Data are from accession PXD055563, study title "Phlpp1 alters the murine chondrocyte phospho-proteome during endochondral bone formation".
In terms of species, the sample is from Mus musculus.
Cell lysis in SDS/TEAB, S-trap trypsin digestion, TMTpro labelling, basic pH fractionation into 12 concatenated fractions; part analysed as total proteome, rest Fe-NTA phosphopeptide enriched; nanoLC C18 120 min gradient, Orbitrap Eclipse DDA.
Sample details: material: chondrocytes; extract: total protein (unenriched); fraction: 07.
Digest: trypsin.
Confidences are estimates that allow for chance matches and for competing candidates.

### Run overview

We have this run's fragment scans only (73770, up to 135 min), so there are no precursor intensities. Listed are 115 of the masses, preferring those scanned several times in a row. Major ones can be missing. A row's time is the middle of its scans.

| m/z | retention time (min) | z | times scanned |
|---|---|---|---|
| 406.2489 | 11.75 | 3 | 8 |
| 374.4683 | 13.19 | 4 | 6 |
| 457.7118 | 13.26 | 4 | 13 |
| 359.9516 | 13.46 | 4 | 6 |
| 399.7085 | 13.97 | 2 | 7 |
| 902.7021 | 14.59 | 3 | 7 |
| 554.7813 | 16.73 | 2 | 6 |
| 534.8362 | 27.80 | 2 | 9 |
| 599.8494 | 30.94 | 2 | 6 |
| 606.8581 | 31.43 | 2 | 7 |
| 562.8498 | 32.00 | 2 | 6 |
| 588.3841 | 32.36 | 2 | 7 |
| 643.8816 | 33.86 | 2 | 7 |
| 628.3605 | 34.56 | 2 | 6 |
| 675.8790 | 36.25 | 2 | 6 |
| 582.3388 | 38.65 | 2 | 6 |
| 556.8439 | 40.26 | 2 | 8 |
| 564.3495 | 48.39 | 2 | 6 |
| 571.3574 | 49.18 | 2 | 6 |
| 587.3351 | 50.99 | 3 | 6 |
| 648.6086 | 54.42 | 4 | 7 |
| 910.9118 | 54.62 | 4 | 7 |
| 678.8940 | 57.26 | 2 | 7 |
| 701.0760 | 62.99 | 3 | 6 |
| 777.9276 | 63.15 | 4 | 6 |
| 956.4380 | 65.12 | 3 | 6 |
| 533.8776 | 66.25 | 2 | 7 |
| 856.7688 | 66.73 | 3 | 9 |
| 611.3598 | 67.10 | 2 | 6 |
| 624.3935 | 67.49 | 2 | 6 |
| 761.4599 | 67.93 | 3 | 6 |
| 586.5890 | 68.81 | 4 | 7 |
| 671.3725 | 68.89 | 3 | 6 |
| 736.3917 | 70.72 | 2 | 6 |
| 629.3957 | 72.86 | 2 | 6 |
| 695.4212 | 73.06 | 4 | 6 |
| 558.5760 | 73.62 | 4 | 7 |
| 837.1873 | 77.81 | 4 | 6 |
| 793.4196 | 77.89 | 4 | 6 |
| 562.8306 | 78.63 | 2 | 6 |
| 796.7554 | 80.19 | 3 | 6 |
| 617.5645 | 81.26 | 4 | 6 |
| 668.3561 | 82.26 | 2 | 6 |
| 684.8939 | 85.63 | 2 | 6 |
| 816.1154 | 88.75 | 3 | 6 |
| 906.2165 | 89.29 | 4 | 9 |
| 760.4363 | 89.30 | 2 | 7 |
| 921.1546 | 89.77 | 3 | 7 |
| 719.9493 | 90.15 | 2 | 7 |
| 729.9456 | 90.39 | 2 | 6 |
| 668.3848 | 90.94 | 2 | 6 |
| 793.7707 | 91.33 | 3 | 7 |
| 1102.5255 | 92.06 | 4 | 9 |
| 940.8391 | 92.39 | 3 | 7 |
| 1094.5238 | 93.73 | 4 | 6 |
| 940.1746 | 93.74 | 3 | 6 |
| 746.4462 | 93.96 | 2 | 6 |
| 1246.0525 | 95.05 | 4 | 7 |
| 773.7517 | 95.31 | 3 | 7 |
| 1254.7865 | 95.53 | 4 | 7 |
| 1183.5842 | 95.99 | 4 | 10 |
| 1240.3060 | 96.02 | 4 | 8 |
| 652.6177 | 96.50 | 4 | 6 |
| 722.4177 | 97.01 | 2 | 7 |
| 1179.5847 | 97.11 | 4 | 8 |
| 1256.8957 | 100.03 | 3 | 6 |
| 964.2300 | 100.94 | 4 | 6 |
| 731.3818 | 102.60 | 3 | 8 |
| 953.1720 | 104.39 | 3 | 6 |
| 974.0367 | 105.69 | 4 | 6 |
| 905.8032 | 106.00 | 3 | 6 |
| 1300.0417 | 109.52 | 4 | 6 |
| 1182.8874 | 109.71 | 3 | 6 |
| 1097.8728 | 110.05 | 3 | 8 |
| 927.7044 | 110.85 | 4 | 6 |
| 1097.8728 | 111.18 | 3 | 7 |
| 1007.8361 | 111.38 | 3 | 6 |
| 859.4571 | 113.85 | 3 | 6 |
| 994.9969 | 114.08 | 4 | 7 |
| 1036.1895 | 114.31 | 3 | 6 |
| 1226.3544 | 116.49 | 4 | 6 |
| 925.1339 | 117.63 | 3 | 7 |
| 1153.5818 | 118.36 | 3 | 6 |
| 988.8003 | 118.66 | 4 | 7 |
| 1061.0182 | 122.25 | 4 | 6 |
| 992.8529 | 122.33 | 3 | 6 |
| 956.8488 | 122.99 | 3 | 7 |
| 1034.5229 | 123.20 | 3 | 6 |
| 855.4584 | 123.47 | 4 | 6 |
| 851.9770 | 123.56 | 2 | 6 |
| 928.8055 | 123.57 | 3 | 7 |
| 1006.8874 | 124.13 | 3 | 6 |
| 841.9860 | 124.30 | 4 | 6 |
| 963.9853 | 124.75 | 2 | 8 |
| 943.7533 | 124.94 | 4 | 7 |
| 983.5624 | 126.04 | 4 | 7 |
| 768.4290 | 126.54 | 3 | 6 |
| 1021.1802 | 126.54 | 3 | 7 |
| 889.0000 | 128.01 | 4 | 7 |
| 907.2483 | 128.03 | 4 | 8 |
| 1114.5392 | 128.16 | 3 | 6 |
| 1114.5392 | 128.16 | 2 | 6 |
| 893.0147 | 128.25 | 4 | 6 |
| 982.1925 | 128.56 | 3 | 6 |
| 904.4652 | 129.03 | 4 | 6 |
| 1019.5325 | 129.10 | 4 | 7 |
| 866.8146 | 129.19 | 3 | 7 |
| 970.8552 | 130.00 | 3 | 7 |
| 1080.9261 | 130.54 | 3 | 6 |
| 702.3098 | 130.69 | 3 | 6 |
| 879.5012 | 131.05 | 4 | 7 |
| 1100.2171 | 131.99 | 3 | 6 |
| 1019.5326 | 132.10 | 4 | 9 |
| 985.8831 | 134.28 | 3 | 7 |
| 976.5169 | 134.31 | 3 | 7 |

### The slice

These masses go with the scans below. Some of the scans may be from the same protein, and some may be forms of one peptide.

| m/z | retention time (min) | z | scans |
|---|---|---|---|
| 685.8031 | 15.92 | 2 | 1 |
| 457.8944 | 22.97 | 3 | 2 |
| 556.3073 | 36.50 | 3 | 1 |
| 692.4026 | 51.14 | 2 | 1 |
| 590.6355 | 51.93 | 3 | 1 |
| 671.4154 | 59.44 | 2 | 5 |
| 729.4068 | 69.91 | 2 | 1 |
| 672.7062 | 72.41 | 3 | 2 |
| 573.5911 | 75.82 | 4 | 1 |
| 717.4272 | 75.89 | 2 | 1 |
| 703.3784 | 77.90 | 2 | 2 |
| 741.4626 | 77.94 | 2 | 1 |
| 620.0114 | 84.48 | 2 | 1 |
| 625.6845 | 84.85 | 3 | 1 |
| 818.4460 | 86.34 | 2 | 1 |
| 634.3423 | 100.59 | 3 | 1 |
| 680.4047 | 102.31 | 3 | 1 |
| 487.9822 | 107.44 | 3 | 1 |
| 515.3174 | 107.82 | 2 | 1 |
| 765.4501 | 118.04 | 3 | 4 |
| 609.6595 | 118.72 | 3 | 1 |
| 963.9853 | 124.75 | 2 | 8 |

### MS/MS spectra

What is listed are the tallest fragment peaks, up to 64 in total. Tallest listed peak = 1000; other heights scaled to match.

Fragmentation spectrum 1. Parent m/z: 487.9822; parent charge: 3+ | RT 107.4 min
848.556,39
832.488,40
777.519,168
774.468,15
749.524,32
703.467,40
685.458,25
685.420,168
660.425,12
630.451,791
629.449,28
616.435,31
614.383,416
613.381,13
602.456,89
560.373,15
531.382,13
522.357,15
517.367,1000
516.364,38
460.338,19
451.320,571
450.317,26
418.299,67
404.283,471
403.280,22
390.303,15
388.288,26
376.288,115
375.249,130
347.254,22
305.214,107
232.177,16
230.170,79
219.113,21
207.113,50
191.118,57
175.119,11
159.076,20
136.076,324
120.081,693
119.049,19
Peak assignments: 451.320 (y1); 614.383 (y2); 685.420 (y3); 832.488 (y4); 404.283 (b1); 517.367 (b2); 630.451 (b3); 777.519 (b4); 848.556 (b5); 376.288 (a1); 602.456 (a3); 749.524 (a4); 191.118 (internal FA-CO); 219.113 (internal FA); 120.081 (imm F); 136.076 (imm Y); 305.214 (whole tag)
Suggested sequence: (+304.21)-VLIFAYK(+304.21) 99%

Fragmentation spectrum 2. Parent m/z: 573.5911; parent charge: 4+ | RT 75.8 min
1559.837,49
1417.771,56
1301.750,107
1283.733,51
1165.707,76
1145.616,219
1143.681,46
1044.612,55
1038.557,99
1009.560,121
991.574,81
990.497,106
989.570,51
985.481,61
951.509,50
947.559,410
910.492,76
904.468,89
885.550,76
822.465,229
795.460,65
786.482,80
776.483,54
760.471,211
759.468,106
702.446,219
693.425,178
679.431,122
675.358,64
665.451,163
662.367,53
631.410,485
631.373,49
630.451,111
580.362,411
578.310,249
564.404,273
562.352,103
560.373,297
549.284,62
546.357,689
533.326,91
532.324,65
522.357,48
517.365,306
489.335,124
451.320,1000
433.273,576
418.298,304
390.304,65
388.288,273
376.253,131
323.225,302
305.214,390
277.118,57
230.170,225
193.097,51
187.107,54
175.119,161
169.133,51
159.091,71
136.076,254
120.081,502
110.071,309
Peak assignments: 451.320 (y1); 564.404 (y2); 665.451 (y3); 433.273 (b1); 546.357 (b2); 693.425 (b3); 822.465 (b4); 951.509 (b5); 776.483 (y4-H2O); 120.081 (imm F); 305.214 (whole tag)
Suggested sequence: (+304.21)-QIFEENK(+304.21)ETLK(+304.21) 99%
Another precursor seems to contribute: (+304.21)-ALAAAGYDVEK(+304.21), 3+, precursor 572.67. Ions: 489.335 (b2); 560.373 (b3); 580.362 (y2); 631.410 (b4); 679.431 (y3); 702.446 (b5); 759.468 (b6)

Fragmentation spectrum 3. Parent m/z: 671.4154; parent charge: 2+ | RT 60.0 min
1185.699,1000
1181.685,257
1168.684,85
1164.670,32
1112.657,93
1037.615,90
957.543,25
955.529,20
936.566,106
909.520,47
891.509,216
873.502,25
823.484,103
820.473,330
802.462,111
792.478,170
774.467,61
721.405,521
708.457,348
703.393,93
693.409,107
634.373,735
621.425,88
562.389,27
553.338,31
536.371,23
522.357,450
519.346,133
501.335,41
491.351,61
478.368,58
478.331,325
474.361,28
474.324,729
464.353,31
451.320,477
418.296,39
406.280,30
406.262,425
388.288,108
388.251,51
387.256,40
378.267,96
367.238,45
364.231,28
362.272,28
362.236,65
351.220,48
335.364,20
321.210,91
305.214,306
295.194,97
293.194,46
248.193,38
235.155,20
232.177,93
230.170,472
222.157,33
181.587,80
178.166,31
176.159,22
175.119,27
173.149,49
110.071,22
Peak assignments: 451.320 (y1); 522.357 (y2); 621.425 (y3); 708.457 (y4); 823.484 (y5); 936.566 (y6); 406.262 (b1); 519.346 (b2); 634.373 (b3); 721.405 (b4); 820.473 (b5); 891.509 (b6); 501.335 (b2-H2O); 703.393 (b4-H2O); 802.462 (b5-H2O); 873.502 (b6-H2O); 378.267 (a1); 491.351 (a2); 693.409 (a4); 792.478 (a5); 305.214 (whole tag)
Suggested sequence: (+304.21)-TLDSVAK(+304.21) 99%

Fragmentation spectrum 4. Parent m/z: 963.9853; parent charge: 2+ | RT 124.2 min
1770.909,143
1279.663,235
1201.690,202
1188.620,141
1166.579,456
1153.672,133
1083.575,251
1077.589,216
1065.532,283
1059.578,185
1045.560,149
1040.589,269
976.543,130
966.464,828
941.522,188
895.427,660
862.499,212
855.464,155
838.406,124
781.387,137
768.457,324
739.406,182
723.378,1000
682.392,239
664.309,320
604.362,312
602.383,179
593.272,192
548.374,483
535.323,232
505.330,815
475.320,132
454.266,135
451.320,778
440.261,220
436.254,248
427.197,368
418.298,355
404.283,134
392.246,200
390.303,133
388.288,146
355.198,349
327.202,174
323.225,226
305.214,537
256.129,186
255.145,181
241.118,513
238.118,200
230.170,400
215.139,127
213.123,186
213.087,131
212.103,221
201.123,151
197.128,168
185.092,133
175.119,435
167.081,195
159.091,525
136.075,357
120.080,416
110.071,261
Peak assignments: none
Suggested sequence: not identified

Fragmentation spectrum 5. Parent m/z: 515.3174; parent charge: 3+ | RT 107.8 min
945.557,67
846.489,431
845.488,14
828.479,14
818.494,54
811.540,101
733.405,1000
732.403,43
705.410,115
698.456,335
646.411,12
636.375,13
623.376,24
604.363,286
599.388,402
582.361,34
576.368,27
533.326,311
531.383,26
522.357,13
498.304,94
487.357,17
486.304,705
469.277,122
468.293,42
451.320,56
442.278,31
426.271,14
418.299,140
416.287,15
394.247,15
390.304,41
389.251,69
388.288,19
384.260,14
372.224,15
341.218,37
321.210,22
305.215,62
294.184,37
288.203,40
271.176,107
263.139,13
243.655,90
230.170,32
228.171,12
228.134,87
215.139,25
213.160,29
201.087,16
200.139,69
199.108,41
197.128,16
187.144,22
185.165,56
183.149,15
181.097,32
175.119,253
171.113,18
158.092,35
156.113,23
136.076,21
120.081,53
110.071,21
Peak assignments: 175.119 (y1); 288.203 (y2); 389.251 (y3); 486.304 (y4); 243.655 (y4^2); 599.388 (y5); 698.456 (y6); 811.540 (y7); 418.299 (b1); 533.326 (b2); 604.363 (b3); 733.405 (b4); 846.489 (b5); 945.557 (b6); 158.092 (y1-NH3); 271.176 (y2-NH3); 372.224 (y3-NH3); 468.293 (y4-H2O); 469.277 (y4-NH3); 582.361 (y5-NH3); 341.218 (y6-NH3^2); 828.479 (b5-H2O); 390.304 (a1); 576.368 (a3); 705.410 (a4); 818.494 (a5); 171.113 (internal PT-CO); 181.097 (internal PT-H2O); 185.165 (internal LV-CO); 187.144 (internal TI-CO); 197.128 (internal TI-H2O); 199.108 (internal PT); 201.087 (internal AE); 213.160 (internal LV); 215.139 (internal TI); 305.215 (whole tag)
Suggested sequence: (+304.21)-IDAELVLPTIR 99%

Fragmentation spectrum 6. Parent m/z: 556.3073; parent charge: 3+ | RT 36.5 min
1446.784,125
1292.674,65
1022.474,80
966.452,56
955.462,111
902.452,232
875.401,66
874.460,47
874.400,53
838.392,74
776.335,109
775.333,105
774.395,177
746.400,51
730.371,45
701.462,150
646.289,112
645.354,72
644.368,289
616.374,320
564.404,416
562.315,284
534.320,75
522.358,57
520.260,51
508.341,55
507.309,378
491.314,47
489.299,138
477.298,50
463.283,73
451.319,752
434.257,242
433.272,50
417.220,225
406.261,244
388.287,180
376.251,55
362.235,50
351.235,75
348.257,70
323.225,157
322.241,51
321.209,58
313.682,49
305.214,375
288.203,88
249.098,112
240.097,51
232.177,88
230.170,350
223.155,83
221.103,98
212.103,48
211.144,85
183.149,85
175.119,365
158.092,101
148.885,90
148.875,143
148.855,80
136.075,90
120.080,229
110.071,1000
Peak assignments: 451.319 (y1); 564.404 (y2); 701.462 (y3); 351.235 (y3^2); 434.257 (b1); 562.315 (b2); 838.392 (b4); 966.452 (b5); 645.354 (b3-CH4SO); 774.395 (b4-CH4SO); 902.452 (b5-CH4SO); 406.261 (a1); 534.320 (a2); 110.071 (imm H); 305.214 (whole tag)
Suggested sequence: (+304.21)-EQM(+15.99)EQHLK(+304.21) 99%
Another precursor seems to contribute: (+304.21)-TTHFVEGGDAGNR, 3+, precursor 555.62. Ions: 175.119 (y1); 417.220 (y4); 507.309 (b2); 644.368 (b3); 646.289 (y7); 775.333 (y8); 874.400 (y9)

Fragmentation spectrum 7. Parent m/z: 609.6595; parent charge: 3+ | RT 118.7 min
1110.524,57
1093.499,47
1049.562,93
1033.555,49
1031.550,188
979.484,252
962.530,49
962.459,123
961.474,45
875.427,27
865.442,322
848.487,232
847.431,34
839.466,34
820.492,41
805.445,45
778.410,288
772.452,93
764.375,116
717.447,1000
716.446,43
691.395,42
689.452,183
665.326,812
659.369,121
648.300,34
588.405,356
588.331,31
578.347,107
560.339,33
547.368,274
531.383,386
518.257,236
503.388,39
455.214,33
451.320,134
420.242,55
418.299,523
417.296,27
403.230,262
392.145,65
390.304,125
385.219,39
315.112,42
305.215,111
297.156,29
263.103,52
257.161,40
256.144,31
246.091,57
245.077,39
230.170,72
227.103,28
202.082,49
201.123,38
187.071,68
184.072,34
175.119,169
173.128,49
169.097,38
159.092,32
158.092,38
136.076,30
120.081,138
Peak assignments: 175.119 (y1); 403.230 (y3); 518.257 (y4); 665.326 (y5); 778.410 (y6); 865.442 (y7); 979.484 (y8); 1110.524 (y9); 418.299 (b1); 531.383 (b2); 588.405 (b3); 717.447 (b4); 848.487 (b5); 962.530 (b6); 1049.562 (b7); 158.092 (y1-NH3); 257.161 (y2-NH3); 385.219 (y3-H2O); 648.300 (y5-NH3); 847.431 (y7-H2O); 961.474 (y8-H2O); 962.459 (y8-NH3); 1093.499 (y9-NH3); 1031.550 (b7-H2O); 390.304 (a1); 503.388 (a2); 689.452 (a4); 820.492 (a5); 173.128 (internal SL-CO); 184.072 (internal NS-H2O); 187.071 (internal GE); 201.123 (internal SL); 202.082 (internal NS); 245.077 (internal DE); 246.091 (internal MN); 263.103 (internal FD); 392.145 (internal FDE); 120.081 (imm F); 305.215 (whole tag)
Suggested sequence: (+304.21)-LIGEMNSLFDEVR 99%

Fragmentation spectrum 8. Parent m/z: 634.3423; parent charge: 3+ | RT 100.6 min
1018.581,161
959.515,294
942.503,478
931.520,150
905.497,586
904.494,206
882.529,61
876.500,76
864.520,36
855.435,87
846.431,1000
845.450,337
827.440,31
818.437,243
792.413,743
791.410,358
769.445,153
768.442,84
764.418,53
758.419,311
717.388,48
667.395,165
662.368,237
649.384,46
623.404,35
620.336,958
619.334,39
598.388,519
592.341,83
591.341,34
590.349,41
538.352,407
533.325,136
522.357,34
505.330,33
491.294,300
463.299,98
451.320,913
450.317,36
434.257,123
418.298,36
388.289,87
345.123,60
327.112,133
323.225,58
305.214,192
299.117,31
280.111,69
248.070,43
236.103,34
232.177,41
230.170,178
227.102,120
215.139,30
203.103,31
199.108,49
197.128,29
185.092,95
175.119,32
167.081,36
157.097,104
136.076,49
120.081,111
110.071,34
Peak assignments: 451.320 (y1); 598.388 (y2); 758.419 (y3); 845.450 (y4); 942.503 (y5); 491.294 (b1); 620.336 (b2); 717.388 (b3); 846.431 (b4); 959.515 (b5); 827.440 (y4-H2O); 463.299 (a1); 592.341 (a2); 818.437 (a4); 931.520 (a5); 157.097 (internal PS-CO); 167.081 (internal PS-H2O); 185.092 (internal PS); 199.108 (internal EP-CO); 227.102 (internal EP); 248.070 (internal SC(+57.02)); 327.112 (internal PSC(+57.02)-H2O); 345.123 (internal PSC(+57.02)); 120.081 (imm F); 305.214 (whole tag)
Suggested sequence: (+304.21)-WEPELPSC(+57.02)FK(+304.21) 99%
Another precursor seems to contribute: (+304.21)-EVEELILTESK(+304.21), 3+, precursor 633.37. Ions: 533.325 (b2); 538.352 (y2); 662.368 (b3); 667.395 (y3); 768.442 (y4); 791.410 (b4); 904.494 (b5)

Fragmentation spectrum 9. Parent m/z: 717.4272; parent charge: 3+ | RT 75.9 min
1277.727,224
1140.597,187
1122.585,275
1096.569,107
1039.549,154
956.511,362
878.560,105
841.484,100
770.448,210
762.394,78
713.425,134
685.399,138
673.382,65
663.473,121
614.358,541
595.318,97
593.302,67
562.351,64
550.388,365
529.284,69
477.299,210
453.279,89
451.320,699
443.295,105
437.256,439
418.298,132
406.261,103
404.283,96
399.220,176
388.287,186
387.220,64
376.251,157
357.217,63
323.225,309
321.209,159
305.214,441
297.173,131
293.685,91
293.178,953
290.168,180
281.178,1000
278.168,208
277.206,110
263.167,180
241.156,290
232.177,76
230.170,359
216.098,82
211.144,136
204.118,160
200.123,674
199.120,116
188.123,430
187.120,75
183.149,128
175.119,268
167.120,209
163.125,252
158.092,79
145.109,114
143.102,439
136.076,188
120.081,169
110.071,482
Peak assignments: 451.320 (y1); 550.388 (y2); 663.473 (y3); 878.560 (y5); 376.251 (b1); 477.299 (b2); 614.358 (b3); 713.425 (b4); 357.217 (b4^2); 770.448 (b5); 841.484 (b6); 956.511 (b7); 529.284 (b8^2); 1039.549 (b8-H2O); 1140.597 (b9-H2O); 110.071 (imm H); 305.214 (whole tag)
Suggested sequence: (+304.21)-ATHVGADTTLSQIVK(+304.21) as its M+1 isotope 90%

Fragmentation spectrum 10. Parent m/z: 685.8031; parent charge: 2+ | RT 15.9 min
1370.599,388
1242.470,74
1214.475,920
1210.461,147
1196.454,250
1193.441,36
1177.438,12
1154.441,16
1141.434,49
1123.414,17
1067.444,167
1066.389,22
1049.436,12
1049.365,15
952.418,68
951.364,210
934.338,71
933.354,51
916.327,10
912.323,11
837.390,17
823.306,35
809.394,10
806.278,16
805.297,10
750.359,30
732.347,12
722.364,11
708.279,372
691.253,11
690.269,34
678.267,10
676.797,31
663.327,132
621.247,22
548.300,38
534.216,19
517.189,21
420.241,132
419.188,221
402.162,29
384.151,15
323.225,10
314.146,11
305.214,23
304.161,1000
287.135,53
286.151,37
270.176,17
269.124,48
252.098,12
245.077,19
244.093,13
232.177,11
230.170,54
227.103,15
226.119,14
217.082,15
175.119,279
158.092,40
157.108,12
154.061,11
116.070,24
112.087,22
Peak assignments: 175.119 (y1); 304.161 (y2); 419.188 (y3); 534.216 (y4); 621.247 (y5); 708.279 (y6); 823.306 (y7); 951.364 (y8); 420.241 (b1); 548.300 (b2); 663.327 (b3); 750.359 (b4); 837.390 (b5); 952.418 (b6); 1067.444 (b7); 157.108 (y1-H2O); 158.092 (y1-NH3); 286.151 (y2-H2O); 287.135 (y2-NH3); 402.162 (y3-NH3); 517.189 (y4-NH3); 690.269 (y6-H2O); 691.253 (y6-NH3); 805.297 (y7-H2O); 806.278 (y7-NH3); 933.354 (y8-H2O); 934.338 (y8-NH3); 732.347 (b4-H2O); 1049.436 (b7-H2O); 722.364 (a4); 809.394 (a5); 676.797 (prec-H2O^2); 1370.599 (prec); 217.082 (internal DE-CO); 244.093 (internal QD); 245.077 (internal DE); 112.087 (imm R-NH3); 305.214 (whole tag)
Suggested sequence: (+304.21)-DQDSSDDER 99%

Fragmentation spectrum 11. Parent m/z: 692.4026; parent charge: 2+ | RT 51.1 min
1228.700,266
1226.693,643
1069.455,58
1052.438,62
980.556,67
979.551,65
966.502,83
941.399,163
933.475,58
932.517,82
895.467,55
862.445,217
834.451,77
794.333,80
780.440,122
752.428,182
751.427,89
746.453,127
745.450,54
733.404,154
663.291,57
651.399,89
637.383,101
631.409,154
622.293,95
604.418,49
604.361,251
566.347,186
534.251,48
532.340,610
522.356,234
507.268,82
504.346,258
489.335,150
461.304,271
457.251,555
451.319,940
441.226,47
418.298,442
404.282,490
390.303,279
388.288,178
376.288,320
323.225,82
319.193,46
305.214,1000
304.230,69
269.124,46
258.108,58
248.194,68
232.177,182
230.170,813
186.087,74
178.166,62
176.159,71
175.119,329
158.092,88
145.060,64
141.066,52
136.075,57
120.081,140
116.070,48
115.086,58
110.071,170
Peak assignments: 451.319 (y1); 522.356 (y2); 651.399 (y3); 780.440 (y4); 895.467 (y5); 966.502 (y6); 418.298 (b1); 489.335 (b2); 604.361 (b3); 733.404 (b4); 862.445 (b5); 933.475 (b6); 504.346 (y2-H2O); 390.303 (a1); 834.451 (a5); 305.214 (whole tag)
Suggested sequence: (+304.21)-IADEEAK(+304.21) 99%
Another precursor seems to contribute: (+304.21)-VGAVNADK(+304.21), 2+, precursor 691.42. Ions: 461.304 (b2); 532.340 (b3); 566.347 (y2); 631.409 (b4); 637.383 (y3); 745.450 (b5); 751.427 (y4)

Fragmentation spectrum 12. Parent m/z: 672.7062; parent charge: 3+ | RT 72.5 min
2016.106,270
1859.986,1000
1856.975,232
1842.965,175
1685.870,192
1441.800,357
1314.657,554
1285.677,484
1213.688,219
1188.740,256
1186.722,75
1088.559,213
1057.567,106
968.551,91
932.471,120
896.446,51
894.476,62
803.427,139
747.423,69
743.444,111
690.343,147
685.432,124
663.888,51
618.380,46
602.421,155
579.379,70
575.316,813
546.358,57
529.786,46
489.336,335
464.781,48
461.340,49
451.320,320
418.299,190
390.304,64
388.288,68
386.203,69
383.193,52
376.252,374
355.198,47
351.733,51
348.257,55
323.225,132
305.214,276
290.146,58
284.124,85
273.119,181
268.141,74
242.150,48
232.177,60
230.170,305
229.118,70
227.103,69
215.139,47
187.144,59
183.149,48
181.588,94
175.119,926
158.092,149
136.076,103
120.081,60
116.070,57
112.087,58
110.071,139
Peak assignments: 175.119 (y1); 290.146 (y2); 575.316 (y5); 690.343 (y6); 803.427 (y7); 932.471 (y8); 1088.559 (y10); 1314.657 (y12); 418.299 (b1); 546.358 (b2); 351.733 (b3^2); 464.781 (b5^2); 1213.688 (b8); 663.888 (b9^2); 1441.800 (b10); 158.092 (y1-NH3); 273.119 (y2-NH3); 386.203 (y3-NH3); 685.432 (b3-NH3); 968.551 (b6-NH3); 390.304 (a1); 2016.106 (prec); 187.144 (internal TL-CO); 215.139 (internal TL); 227.103 (internal PE); 229.118 (internal VE); 284.124 (internal PEG); 383.193 (internal PEGV); 112.087 (imm R-NH3); 305.214 (whole tag)
Suggested sequence: (+304.21)-LQRPEGVEIDATLDR 99%

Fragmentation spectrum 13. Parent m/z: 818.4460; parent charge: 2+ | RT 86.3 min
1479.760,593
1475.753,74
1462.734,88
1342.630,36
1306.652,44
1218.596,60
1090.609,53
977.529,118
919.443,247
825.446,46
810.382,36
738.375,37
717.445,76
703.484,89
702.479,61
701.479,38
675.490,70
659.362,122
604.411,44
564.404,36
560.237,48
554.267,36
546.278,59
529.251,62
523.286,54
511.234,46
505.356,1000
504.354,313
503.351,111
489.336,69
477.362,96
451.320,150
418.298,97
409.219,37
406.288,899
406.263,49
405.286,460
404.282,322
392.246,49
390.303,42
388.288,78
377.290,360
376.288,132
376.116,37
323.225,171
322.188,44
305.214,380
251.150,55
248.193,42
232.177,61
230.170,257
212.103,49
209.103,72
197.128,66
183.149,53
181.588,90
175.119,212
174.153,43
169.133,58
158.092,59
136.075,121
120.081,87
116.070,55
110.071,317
Peak assignments: 175.119 (y1); 409.219 (y3); 546.278 (y4); 659.362 (y5); 919.443 (y7); 1218.596 (y10); 418.298 (b1); 489.336 (b2); 717.445 (b4); 977.529 (b6); 1090.609 (b7); 158.092 (y1-NH3); 529.251 (y4-NH3); 390.303 (a1); 110.071 (imm H); 136.075 (imm Y); 305.214 (whole tag)
Suggested sequence: (+304.21)-LALDMEIHAYR 99%

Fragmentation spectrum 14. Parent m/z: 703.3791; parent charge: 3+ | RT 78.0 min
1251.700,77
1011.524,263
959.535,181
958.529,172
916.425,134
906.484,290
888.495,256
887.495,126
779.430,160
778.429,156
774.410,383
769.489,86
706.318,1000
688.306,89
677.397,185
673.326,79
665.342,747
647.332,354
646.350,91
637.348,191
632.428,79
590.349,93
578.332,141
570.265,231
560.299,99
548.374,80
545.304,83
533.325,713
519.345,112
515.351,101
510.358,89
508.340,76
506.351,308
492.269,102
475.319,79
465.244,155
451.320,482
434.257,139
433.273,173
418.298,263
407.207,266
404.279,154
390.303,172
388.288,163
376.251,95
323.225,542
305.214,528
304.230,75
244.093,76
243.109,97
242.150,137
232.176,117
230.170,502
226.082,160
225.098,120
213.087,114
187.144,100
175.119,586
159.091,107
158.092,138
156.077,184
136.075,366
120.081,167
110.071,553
Peak assignments: 175.119 (y1); 545.304 (y4); 646.350 (y5); 774.410 (y6); 887.495 (y7); 958.529 (y8); 434.257 (b1); 665.342 (b4); 778.429 (b5); 906.484 (b6); 158.092 (y1-NH3); 560.299 (b3-H2O); 647.332 (b4-H2O); 637.348 (a4); 305.214 (whole tag); 779.430 (b5 M+1); 888.495 (y7 M+1); 959.535 (y8 M+1)
Suggested sequence: (+304.21)-EGSSLQNQALQTLQER as its M+2 isotope 99%

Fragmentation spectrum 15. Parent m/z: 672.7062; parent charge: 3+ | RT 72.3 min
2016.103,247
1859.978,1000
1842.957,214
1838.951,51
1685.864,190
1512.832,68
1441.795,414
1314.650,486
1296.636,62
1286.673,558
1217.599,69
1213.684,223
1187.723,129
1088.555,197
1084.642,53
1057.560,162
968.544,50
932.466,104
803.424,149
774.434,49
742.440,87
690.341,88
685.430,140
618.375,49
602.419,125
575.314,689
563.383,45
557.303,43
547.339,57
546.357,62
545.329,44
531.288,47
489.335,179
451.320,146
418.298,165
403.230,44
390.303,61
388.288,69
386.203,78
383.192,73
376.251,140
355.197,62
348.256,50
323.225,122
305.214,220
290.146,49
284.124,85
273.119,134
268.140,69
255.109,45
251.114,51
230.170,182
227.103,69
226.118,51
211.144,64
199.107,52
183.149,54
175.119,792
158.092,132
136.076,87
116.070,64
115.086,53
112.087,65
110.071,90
Same precursor as scan 12 and at about the same time. Shared peaks include that scan's y1, y2, y5, y6, y7, y8, y10 and y12.
Peak assignments: 175.119 (y1); 290.146 (y2); 403.230 (y3); 575.314 (y5); 690.341 (y6); 803.424 (y7); 932.466 (y8); 1088.555 (y10); 1217.599 (y11); 1314.650 (y12); 418.298 (b1); 546.357 (b2); 1084.642 (b7); 1213.684 (b8); 1441.795 (b10); 1512.832 (b11); 158.092 (y1-NH3); 273.119 (y2-NH3); 386.203 (y3-NH3); 557.303 (y5-H2O); 1296.636 (y12-H2O); 685.430 (b3-NH3); 968.544 (b6-NH3); 390.303 (a1); 2016.103 (prec); 199.107 (internal PE-CO); 227.103 (internal PE); 284.124 (internal PEG); 383.192 (internal PEGV); 112.087 (imm R-NH3); 305.214 (whole tag)
Suggested sequence: (+304.21)-LQRPEGVEIDATLDR 99%

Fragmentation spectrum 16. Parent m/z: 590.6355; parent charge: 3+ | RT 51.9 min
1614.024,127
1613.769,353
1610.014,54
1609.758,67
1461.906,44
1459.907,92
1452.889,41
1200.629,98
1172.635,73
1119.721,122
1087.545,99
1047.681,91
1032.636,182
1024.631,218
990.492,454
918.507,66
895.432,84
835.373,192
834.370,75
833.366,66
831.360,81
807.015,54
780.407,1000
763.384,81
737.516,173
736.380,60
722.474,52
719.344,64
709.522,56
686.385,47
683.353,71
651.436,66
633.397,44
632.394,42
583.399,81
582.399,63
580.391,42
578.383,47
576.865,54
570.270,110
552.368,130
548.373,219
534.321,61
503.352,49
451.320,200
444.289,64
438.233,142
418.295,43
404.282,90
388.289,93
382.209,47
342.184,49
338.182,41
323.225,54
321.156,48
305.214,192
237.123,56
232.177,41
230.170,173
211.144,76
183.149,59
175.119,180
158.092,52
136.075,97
Peak assignments: 175.119 (y1); 338.182 (y2); 570.270 (y4); 683.353 (y5); 342.184 (y5^2); 780.407 (y6); 895.432 (y7); 438.233 (b5^2); 990.492 (b6); 1087.545 (b7); 1200.629 (b8); 158.092 (y1-NH3); 321.156 (y2-NH3); 763.384 (y6-NH3); 686.385 (b3-NH3); 1172.635 (a8); 136.075 (imm Y); 305.214 (whole tag)
Suggested sequence: (+304.21)-RQNGDDPLMTYR 99%

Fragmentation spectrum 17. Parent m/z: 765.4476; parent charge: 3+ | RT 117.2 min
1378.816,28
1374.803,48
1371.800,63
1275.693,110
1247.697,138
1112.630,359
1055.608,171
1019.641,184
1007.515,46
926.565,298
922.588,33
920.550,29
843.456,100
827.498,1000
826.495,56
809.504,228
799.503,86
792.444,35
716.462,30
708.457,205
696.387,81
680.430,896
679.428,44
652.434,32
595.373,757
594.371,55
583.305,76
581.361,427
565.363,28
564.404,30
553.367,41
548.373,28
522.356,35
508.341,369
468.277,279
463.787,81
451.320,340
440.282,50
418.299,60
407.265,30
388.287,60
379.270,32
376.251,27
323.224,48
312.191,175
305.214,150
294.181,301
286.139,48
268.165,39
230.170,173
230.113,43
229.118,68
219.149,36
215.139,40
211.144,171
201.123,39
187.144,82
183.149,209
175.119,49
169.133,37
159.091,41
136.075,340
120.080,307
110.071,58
Peak assignments: 451.320 (y1); 508.341 (y2); 595.373 (y3); 708.457 (y4); 809.504 (y5); 922.588 (y6); 1019.641 (y7); 468.277 (b1); 581.361 (b2); 680.430 (b3); 827.498 (b4); 926.565 (b5); 1055.608 (b6); 1112.630 (b7); 1275.693 (b8); 440.282 (a1); 553.367 (a2); 652.434 (a3); 799.503 (a4); 1247.697 (a8); 183.149 (internal PL-CO); 187.144 (internal LT-CO); 201.123 (internal IS); 211.144 (internal PL); 215.139 (internal LT); 229.118 (internal VE); 286.139 (internal VEG); 294.181 (internal PLT-H2O); 312.191 (internal PLT); 120.080 (imm F); 136.075 (imm Y); 305.214 (whole tag)
Suggested sequence: (+304.21)-YIVFVEGYPLTISGK(+304.21) 99%

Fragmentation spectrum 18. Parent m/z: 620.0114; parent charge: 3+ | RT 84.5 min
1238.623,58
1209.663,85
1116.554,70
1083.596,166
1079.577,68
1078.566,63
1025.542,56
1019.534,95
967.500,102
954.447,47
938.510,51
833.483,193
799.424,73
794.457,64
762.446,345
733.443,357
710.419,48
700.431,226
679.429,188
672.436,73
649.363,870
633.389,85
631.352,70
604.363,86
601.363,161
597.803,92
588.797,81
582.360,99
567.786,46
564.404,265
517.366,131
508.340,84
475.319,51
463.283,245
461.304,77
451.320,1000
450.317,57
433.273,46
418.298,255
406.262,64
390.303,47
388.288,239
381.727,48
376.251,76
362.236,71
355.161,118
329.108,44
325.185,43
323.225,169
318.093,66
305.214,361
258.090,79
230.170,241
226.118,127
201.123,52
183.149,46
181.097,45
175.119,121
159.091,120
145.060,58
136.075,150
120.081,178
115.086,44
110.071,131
Peak assignments: 451.320 (y1); 564.404 (y2); 679.429 (y3); 794.457 (y4); 938.510 (y6); 1025.542 (y7); 1209.663 (y9); 362.236 (b1); 463.283 (b2); 649.363 (b3); 762.446 (b4); 833.483 (b5); 1078.566 (y8-H2O); 631.352 (b3-H2O); 145.060 (internal SG); 318.093 (internal SDD); 159.091 (imm W); 305.214 (whole tag); 1079.577 (y8-H2O M+1)
Suggested sequence: (+304.21)-GTWLASGSDDLK(+304.21) 99%

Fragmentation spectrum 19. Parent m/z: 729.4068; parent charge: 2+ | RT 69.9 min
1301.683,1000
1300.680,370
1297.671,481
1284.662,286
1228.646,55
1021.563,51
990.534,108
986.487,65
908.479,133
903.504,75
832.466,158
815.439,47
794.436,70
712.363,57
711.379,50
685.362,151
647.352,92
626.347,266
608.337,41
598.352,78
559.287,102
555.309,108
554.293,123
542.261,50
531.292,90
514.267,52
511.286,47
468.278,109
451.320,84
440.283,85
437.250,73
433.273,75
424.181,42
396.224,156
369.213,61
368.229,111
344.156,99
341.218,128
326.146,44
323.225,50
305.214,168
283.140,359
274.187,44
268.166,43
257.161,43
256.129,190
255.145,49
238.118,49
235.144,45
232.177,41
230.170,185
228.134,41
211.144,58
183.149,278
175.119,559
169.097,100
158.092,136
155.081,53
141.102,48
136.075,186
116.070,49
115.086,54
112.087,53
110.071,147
Peak assignments: 175.119 (y1); 274.187 (y2); 437.250 (y3); 832.466 (y7); 903.504 (y8); 990.534 (y9); 468.278 (b1); 555.309 (b2); 626.347 (b3); 794.436 (b5); 908.479 (b6); 1021.563 (b7); 158.092 (y1-NH3); 257.161 (y2-NH3); 647.352 (y5-NH3); 815.439 (y7-NH3); 608.337 (b3-H2O); 440.283 (a1); 598.352 (a3); 238.118 (internal SAP-H2O); 256.129 (internal SAP); 283.140 (internal PAN); 396.224 (internal PANL); 559.287 (internal PANLY); 112.087 (imm R-NH3); 136.075 (imm Y); 305.214 (whole tag)
Suggested sequence: (+304.21)-YSAPANLYVR 99%

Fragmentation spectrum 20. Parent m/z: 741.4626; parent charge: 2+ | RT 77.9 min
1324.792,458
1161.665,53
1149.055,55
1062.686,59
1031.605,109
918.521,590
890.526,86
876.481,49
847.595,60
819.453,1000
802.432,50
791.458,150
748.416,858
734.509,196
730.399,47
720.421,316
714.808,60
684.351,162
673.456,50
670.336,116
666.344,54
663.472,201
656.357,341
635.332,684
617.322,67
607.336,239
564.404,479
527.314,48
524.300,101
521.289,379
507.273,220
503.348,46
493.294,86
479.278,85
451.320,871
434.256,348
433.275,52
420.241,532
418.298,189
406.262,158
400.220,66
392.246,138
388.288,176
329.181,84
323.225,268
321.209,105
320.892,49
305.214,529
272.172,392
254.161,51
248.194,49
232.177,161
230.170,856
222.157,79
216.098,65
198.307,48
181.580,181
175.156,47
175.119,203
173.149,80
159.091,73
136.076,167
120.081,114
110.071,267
Peak assignments: 451.320 (y1); 564.404 (y2); 663.472 (y3); 734.509 (y4); 847.595 (y5); 1062.686 (y7); 420.241 (b1); 507.273 (b2); 635.332 (b3); 748.416 (b4); 819.453 (b5); 918.521 (b6); 1031.605 (b7); 617.322 (b3-H2O); 730.399 (b4-H2O); 802.432 (b5-NH3); 392.246 (a1); 479.278 (a2); 607.336 (a3); 720.421 (a4); 791.458 (a5); 890.526 (a6); 216.098 (internal SQ); 329.181 (internal SQL); 400.220 (internal SQLA); 305.214 (whole tag)
Suggested sequence: (+304.21)-DSQLAVLK(+304.21) 99%

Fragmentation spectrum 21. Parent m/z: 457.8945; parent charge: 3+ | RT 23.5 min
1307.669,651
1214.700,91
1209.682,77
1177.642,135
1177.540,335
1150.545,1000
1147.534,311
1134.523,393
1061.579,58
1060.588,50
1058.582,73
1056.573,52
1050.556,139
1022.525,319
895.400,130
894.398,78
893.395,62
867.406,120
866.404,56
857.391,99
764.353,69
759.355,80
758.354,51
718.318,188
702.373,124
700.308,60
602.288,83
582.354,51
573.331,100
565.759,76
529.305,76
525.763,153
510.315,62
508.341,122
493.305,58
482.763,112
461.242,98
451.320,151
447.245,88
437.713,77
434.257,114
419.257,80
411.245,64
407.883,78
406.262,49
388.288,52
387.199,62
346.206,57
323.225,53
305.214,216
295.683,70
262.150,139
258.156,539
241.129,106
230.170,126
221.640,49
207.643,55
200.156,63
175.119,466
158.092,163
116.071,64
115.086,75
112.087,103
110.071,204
Peak assignments: 175.119 (y1); 434.257 (b1); 295.683 (b2^2); 461.242 (b5^2); 525.763 (b6^2); 158.092 (y1-NH3); 258.156 (y2-CH4SO); 387.199 (y3-CH4SO); 718.318 (y6-CH4SO); 573.331 (b2-NH3); 702.373 (b3-NH3); 406.262 (a1); 112.087 (imm R-NH3); 305.214 (whole tag)
Suggested sequence: (+304.21)-EREMAEM(+15.99)R 90%

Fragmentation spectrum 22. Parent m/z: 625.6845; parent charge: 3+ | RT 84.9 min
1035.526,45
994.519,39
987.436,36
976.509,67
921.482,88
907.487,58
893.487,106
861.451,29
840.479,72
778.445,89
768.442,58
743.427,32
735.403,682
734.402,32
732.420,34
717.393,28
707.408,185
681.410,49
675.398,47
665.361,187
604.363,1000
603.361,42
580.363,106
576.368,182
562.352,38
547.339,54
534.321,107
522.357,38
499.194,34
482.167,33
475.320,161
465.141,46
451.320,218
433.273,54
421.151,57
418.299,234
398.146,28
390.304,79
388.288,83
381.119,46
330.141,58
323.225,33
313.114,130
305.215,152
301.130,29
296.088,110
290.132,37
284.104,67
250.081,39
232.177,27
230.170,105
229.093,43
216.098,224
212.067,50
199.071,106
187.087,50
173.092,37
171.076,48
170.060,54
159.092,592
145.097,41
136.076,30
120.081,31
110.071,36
Peak assignments: 451.320 (y1); 580.363 (y2); 681.410 (y3); 768.442 (y4); 433.273 (b1); 534.321 (b2); 665.361 (b3); 778.445 (b4); 907.487 (b5); 994.519 (b6); 562.352 (y2-H2O); 976.509 (b6-H2O); 305.215 (whole tag)
Suggested sequence: (+304.21)-QTMLESLSTEK(+304.21) 99%

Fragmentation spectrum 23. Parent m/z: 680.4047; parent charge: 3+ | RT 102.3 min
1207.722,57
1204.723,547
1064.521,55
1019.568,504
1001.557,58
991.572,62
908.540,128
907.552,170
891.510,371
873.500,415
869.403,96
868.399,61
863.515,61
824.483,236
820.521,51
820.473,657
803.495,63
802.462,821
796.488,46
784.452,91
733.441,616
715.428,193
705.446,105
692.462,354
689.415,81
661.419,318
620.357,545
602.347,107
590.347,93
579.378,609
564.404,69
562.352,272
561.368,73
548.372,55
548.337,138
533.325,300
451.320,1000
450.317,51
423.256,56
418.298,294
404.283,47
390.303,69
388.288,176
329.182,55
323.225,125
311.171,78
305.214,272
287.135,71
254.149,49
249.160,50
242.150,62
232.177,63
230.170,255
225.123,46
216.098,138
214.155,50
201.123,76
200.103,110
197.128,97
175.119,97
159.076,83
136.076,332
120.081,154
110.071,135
Peak assignments: 451.320 (y1); 579.378 (y2); 692.462 (y3); 820.521 (y4); 907.552 (y5); 418.298 (b1); 533.325 (b2); 620.357 (b3); 733.441 (b4); 820.473 (b5); 891.510 (b6); 1019.568 (b7); 561.368 (y2-H2O); 562.352 (y2-NH3); 803.495 (y4-NH3); 602.347 (b3-H2O); 715.428 (b4-H2O); 802.462 (b5-H2O); 873.500 (b6-H2O); 1001.557 (b7-H2O); 390.303 (a1); 705.446 (a4); 863.515 (a6); 991.572 (a7); 159.076 (internal SA); 200.103 (internal AQ); 201.123 (internal SL); 214.155 (internal QL-CO); 216.098 (internal SQ); 242.150 (internal QL); 287.135 (internal SAQ); 311.171 (internal QLS-H2O); 329.182 (internal QLS); 305.214 (whole tag)
Suggested sequence: (+304.21)-IDSLSAQLSQLQK(+304.21) 99%

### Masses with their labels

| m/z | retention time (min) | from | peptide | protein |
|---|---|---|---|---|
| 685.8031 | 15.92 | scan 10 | (+304.21)-DQDSSDDER | Dcaf8 |
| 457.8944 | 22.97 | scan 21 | (+304.21)-EREMAEM(+15.99)R | Lmna |
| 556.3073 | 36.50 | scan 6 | (+304.21)-EQM(+15.99)EQHLK(+304.21) | Acsf2 |
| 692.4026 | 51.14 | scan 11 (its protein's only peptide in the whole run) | (+304.21)-IADEEAK(+304.21) | Wdr35 (rests on one peptide) |
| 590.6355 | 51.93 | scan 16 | (+304.21)-RQNGDDPLMTYR | Lmna |
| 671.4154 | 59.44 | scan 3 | (+304.21)-TLDSVAK(+304.21) | Lmna |
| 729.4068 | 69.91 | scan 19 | (+304.21)-YSAPANLYVR | Ptprd (or a close relative) |
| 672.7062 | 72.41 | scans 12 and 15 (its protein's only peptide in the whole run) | (+304.21)-LQRPEGVEIDATLDR | Pinx1 (rests on one peptide) |
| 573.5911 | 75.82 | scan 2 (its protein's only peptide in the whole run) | (+304.21)-QIFEENK(+304.21)ETLK(+304.21) | Tmem208 (rests on one peptide) |
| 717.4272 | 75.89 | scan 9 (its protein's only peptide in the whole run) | (+304.21)-ATHVGADTTLSQIVK(+304.21) as its M+1 isotope | Atp7a (rests on one peptide) |
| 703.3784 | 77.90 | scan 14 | (+304.21)-EGSSLQNQALQTLQER as its M+2 isotope | Golga5 |
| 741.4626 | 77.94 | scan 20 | (+304.21)-DSQLAVLK(+304.21) | Golga5 |
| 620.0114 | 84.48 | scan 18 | (+304.21)-GTWLASGSDDLK(+304.21) | Dcaf8 |
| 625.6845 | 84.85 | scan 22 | (+304.21)-QTMLESLSTEK(+304.21) | Golga5 |
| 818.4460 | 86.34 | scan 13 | (+304.21)-LALDMEIHAYR | Lmna |
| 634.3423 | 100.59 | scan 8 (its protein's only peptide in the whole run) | (+304.21)-WEPELPSC(+57.02)FK(+304.21) | Cr1l (rests on one peptide) |
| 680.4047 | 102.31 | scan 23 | (+304.21)-IDSLSAQLSQLQK(+304.21) | Lmna |
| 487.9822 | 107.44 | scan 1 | (+304.21)-VLIFAYK(+304.21) | Tpp2 |
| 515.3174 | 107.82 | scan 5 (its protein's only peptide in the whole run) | (+304.21)-IDAELVLPTIR | Top3b (rests on one peptide) |
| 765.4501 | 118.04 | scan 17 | (+304.21)-YIVFVEGYPLTISGK(+304.21) | Acsf2 |
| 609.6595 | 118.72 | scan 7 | (+304.21)-LIGEMNSLFDEVR | Stx18 |
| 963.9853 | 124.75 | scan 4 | not assigned | - |

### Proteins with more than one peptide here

- Scans 3, 13, 16, 21 and 23: 5 peptides of Prelamin-A/C (Lmna, P48678). These scans cover residues 91-97, 299-311, 342-349, 367-377 and 471-482 of its 665 residues.
- Scans 6 and 17: 2 peptides of Medium-chain acyl-CoA ligase ACSF2, mitochondrial (Acsf2, Q8VCW8). These scans cover residues 585-599 and 607-614 of its 615 residues.
- Scans 10 and 18: 2 peptides of DDB1- and CUL4-associated factor 8 (Dcaf8, Q8N7N5). These scans cover residues 120-128 and 199-210 of its 591 residues.
- Scans 14, 20 and 22: 3 peptides of Golgin subfamily A member 5 (Golga5, Q9QYE6). These scans cover residues 296-303, 336-351 and 600-610 of its 729 residues.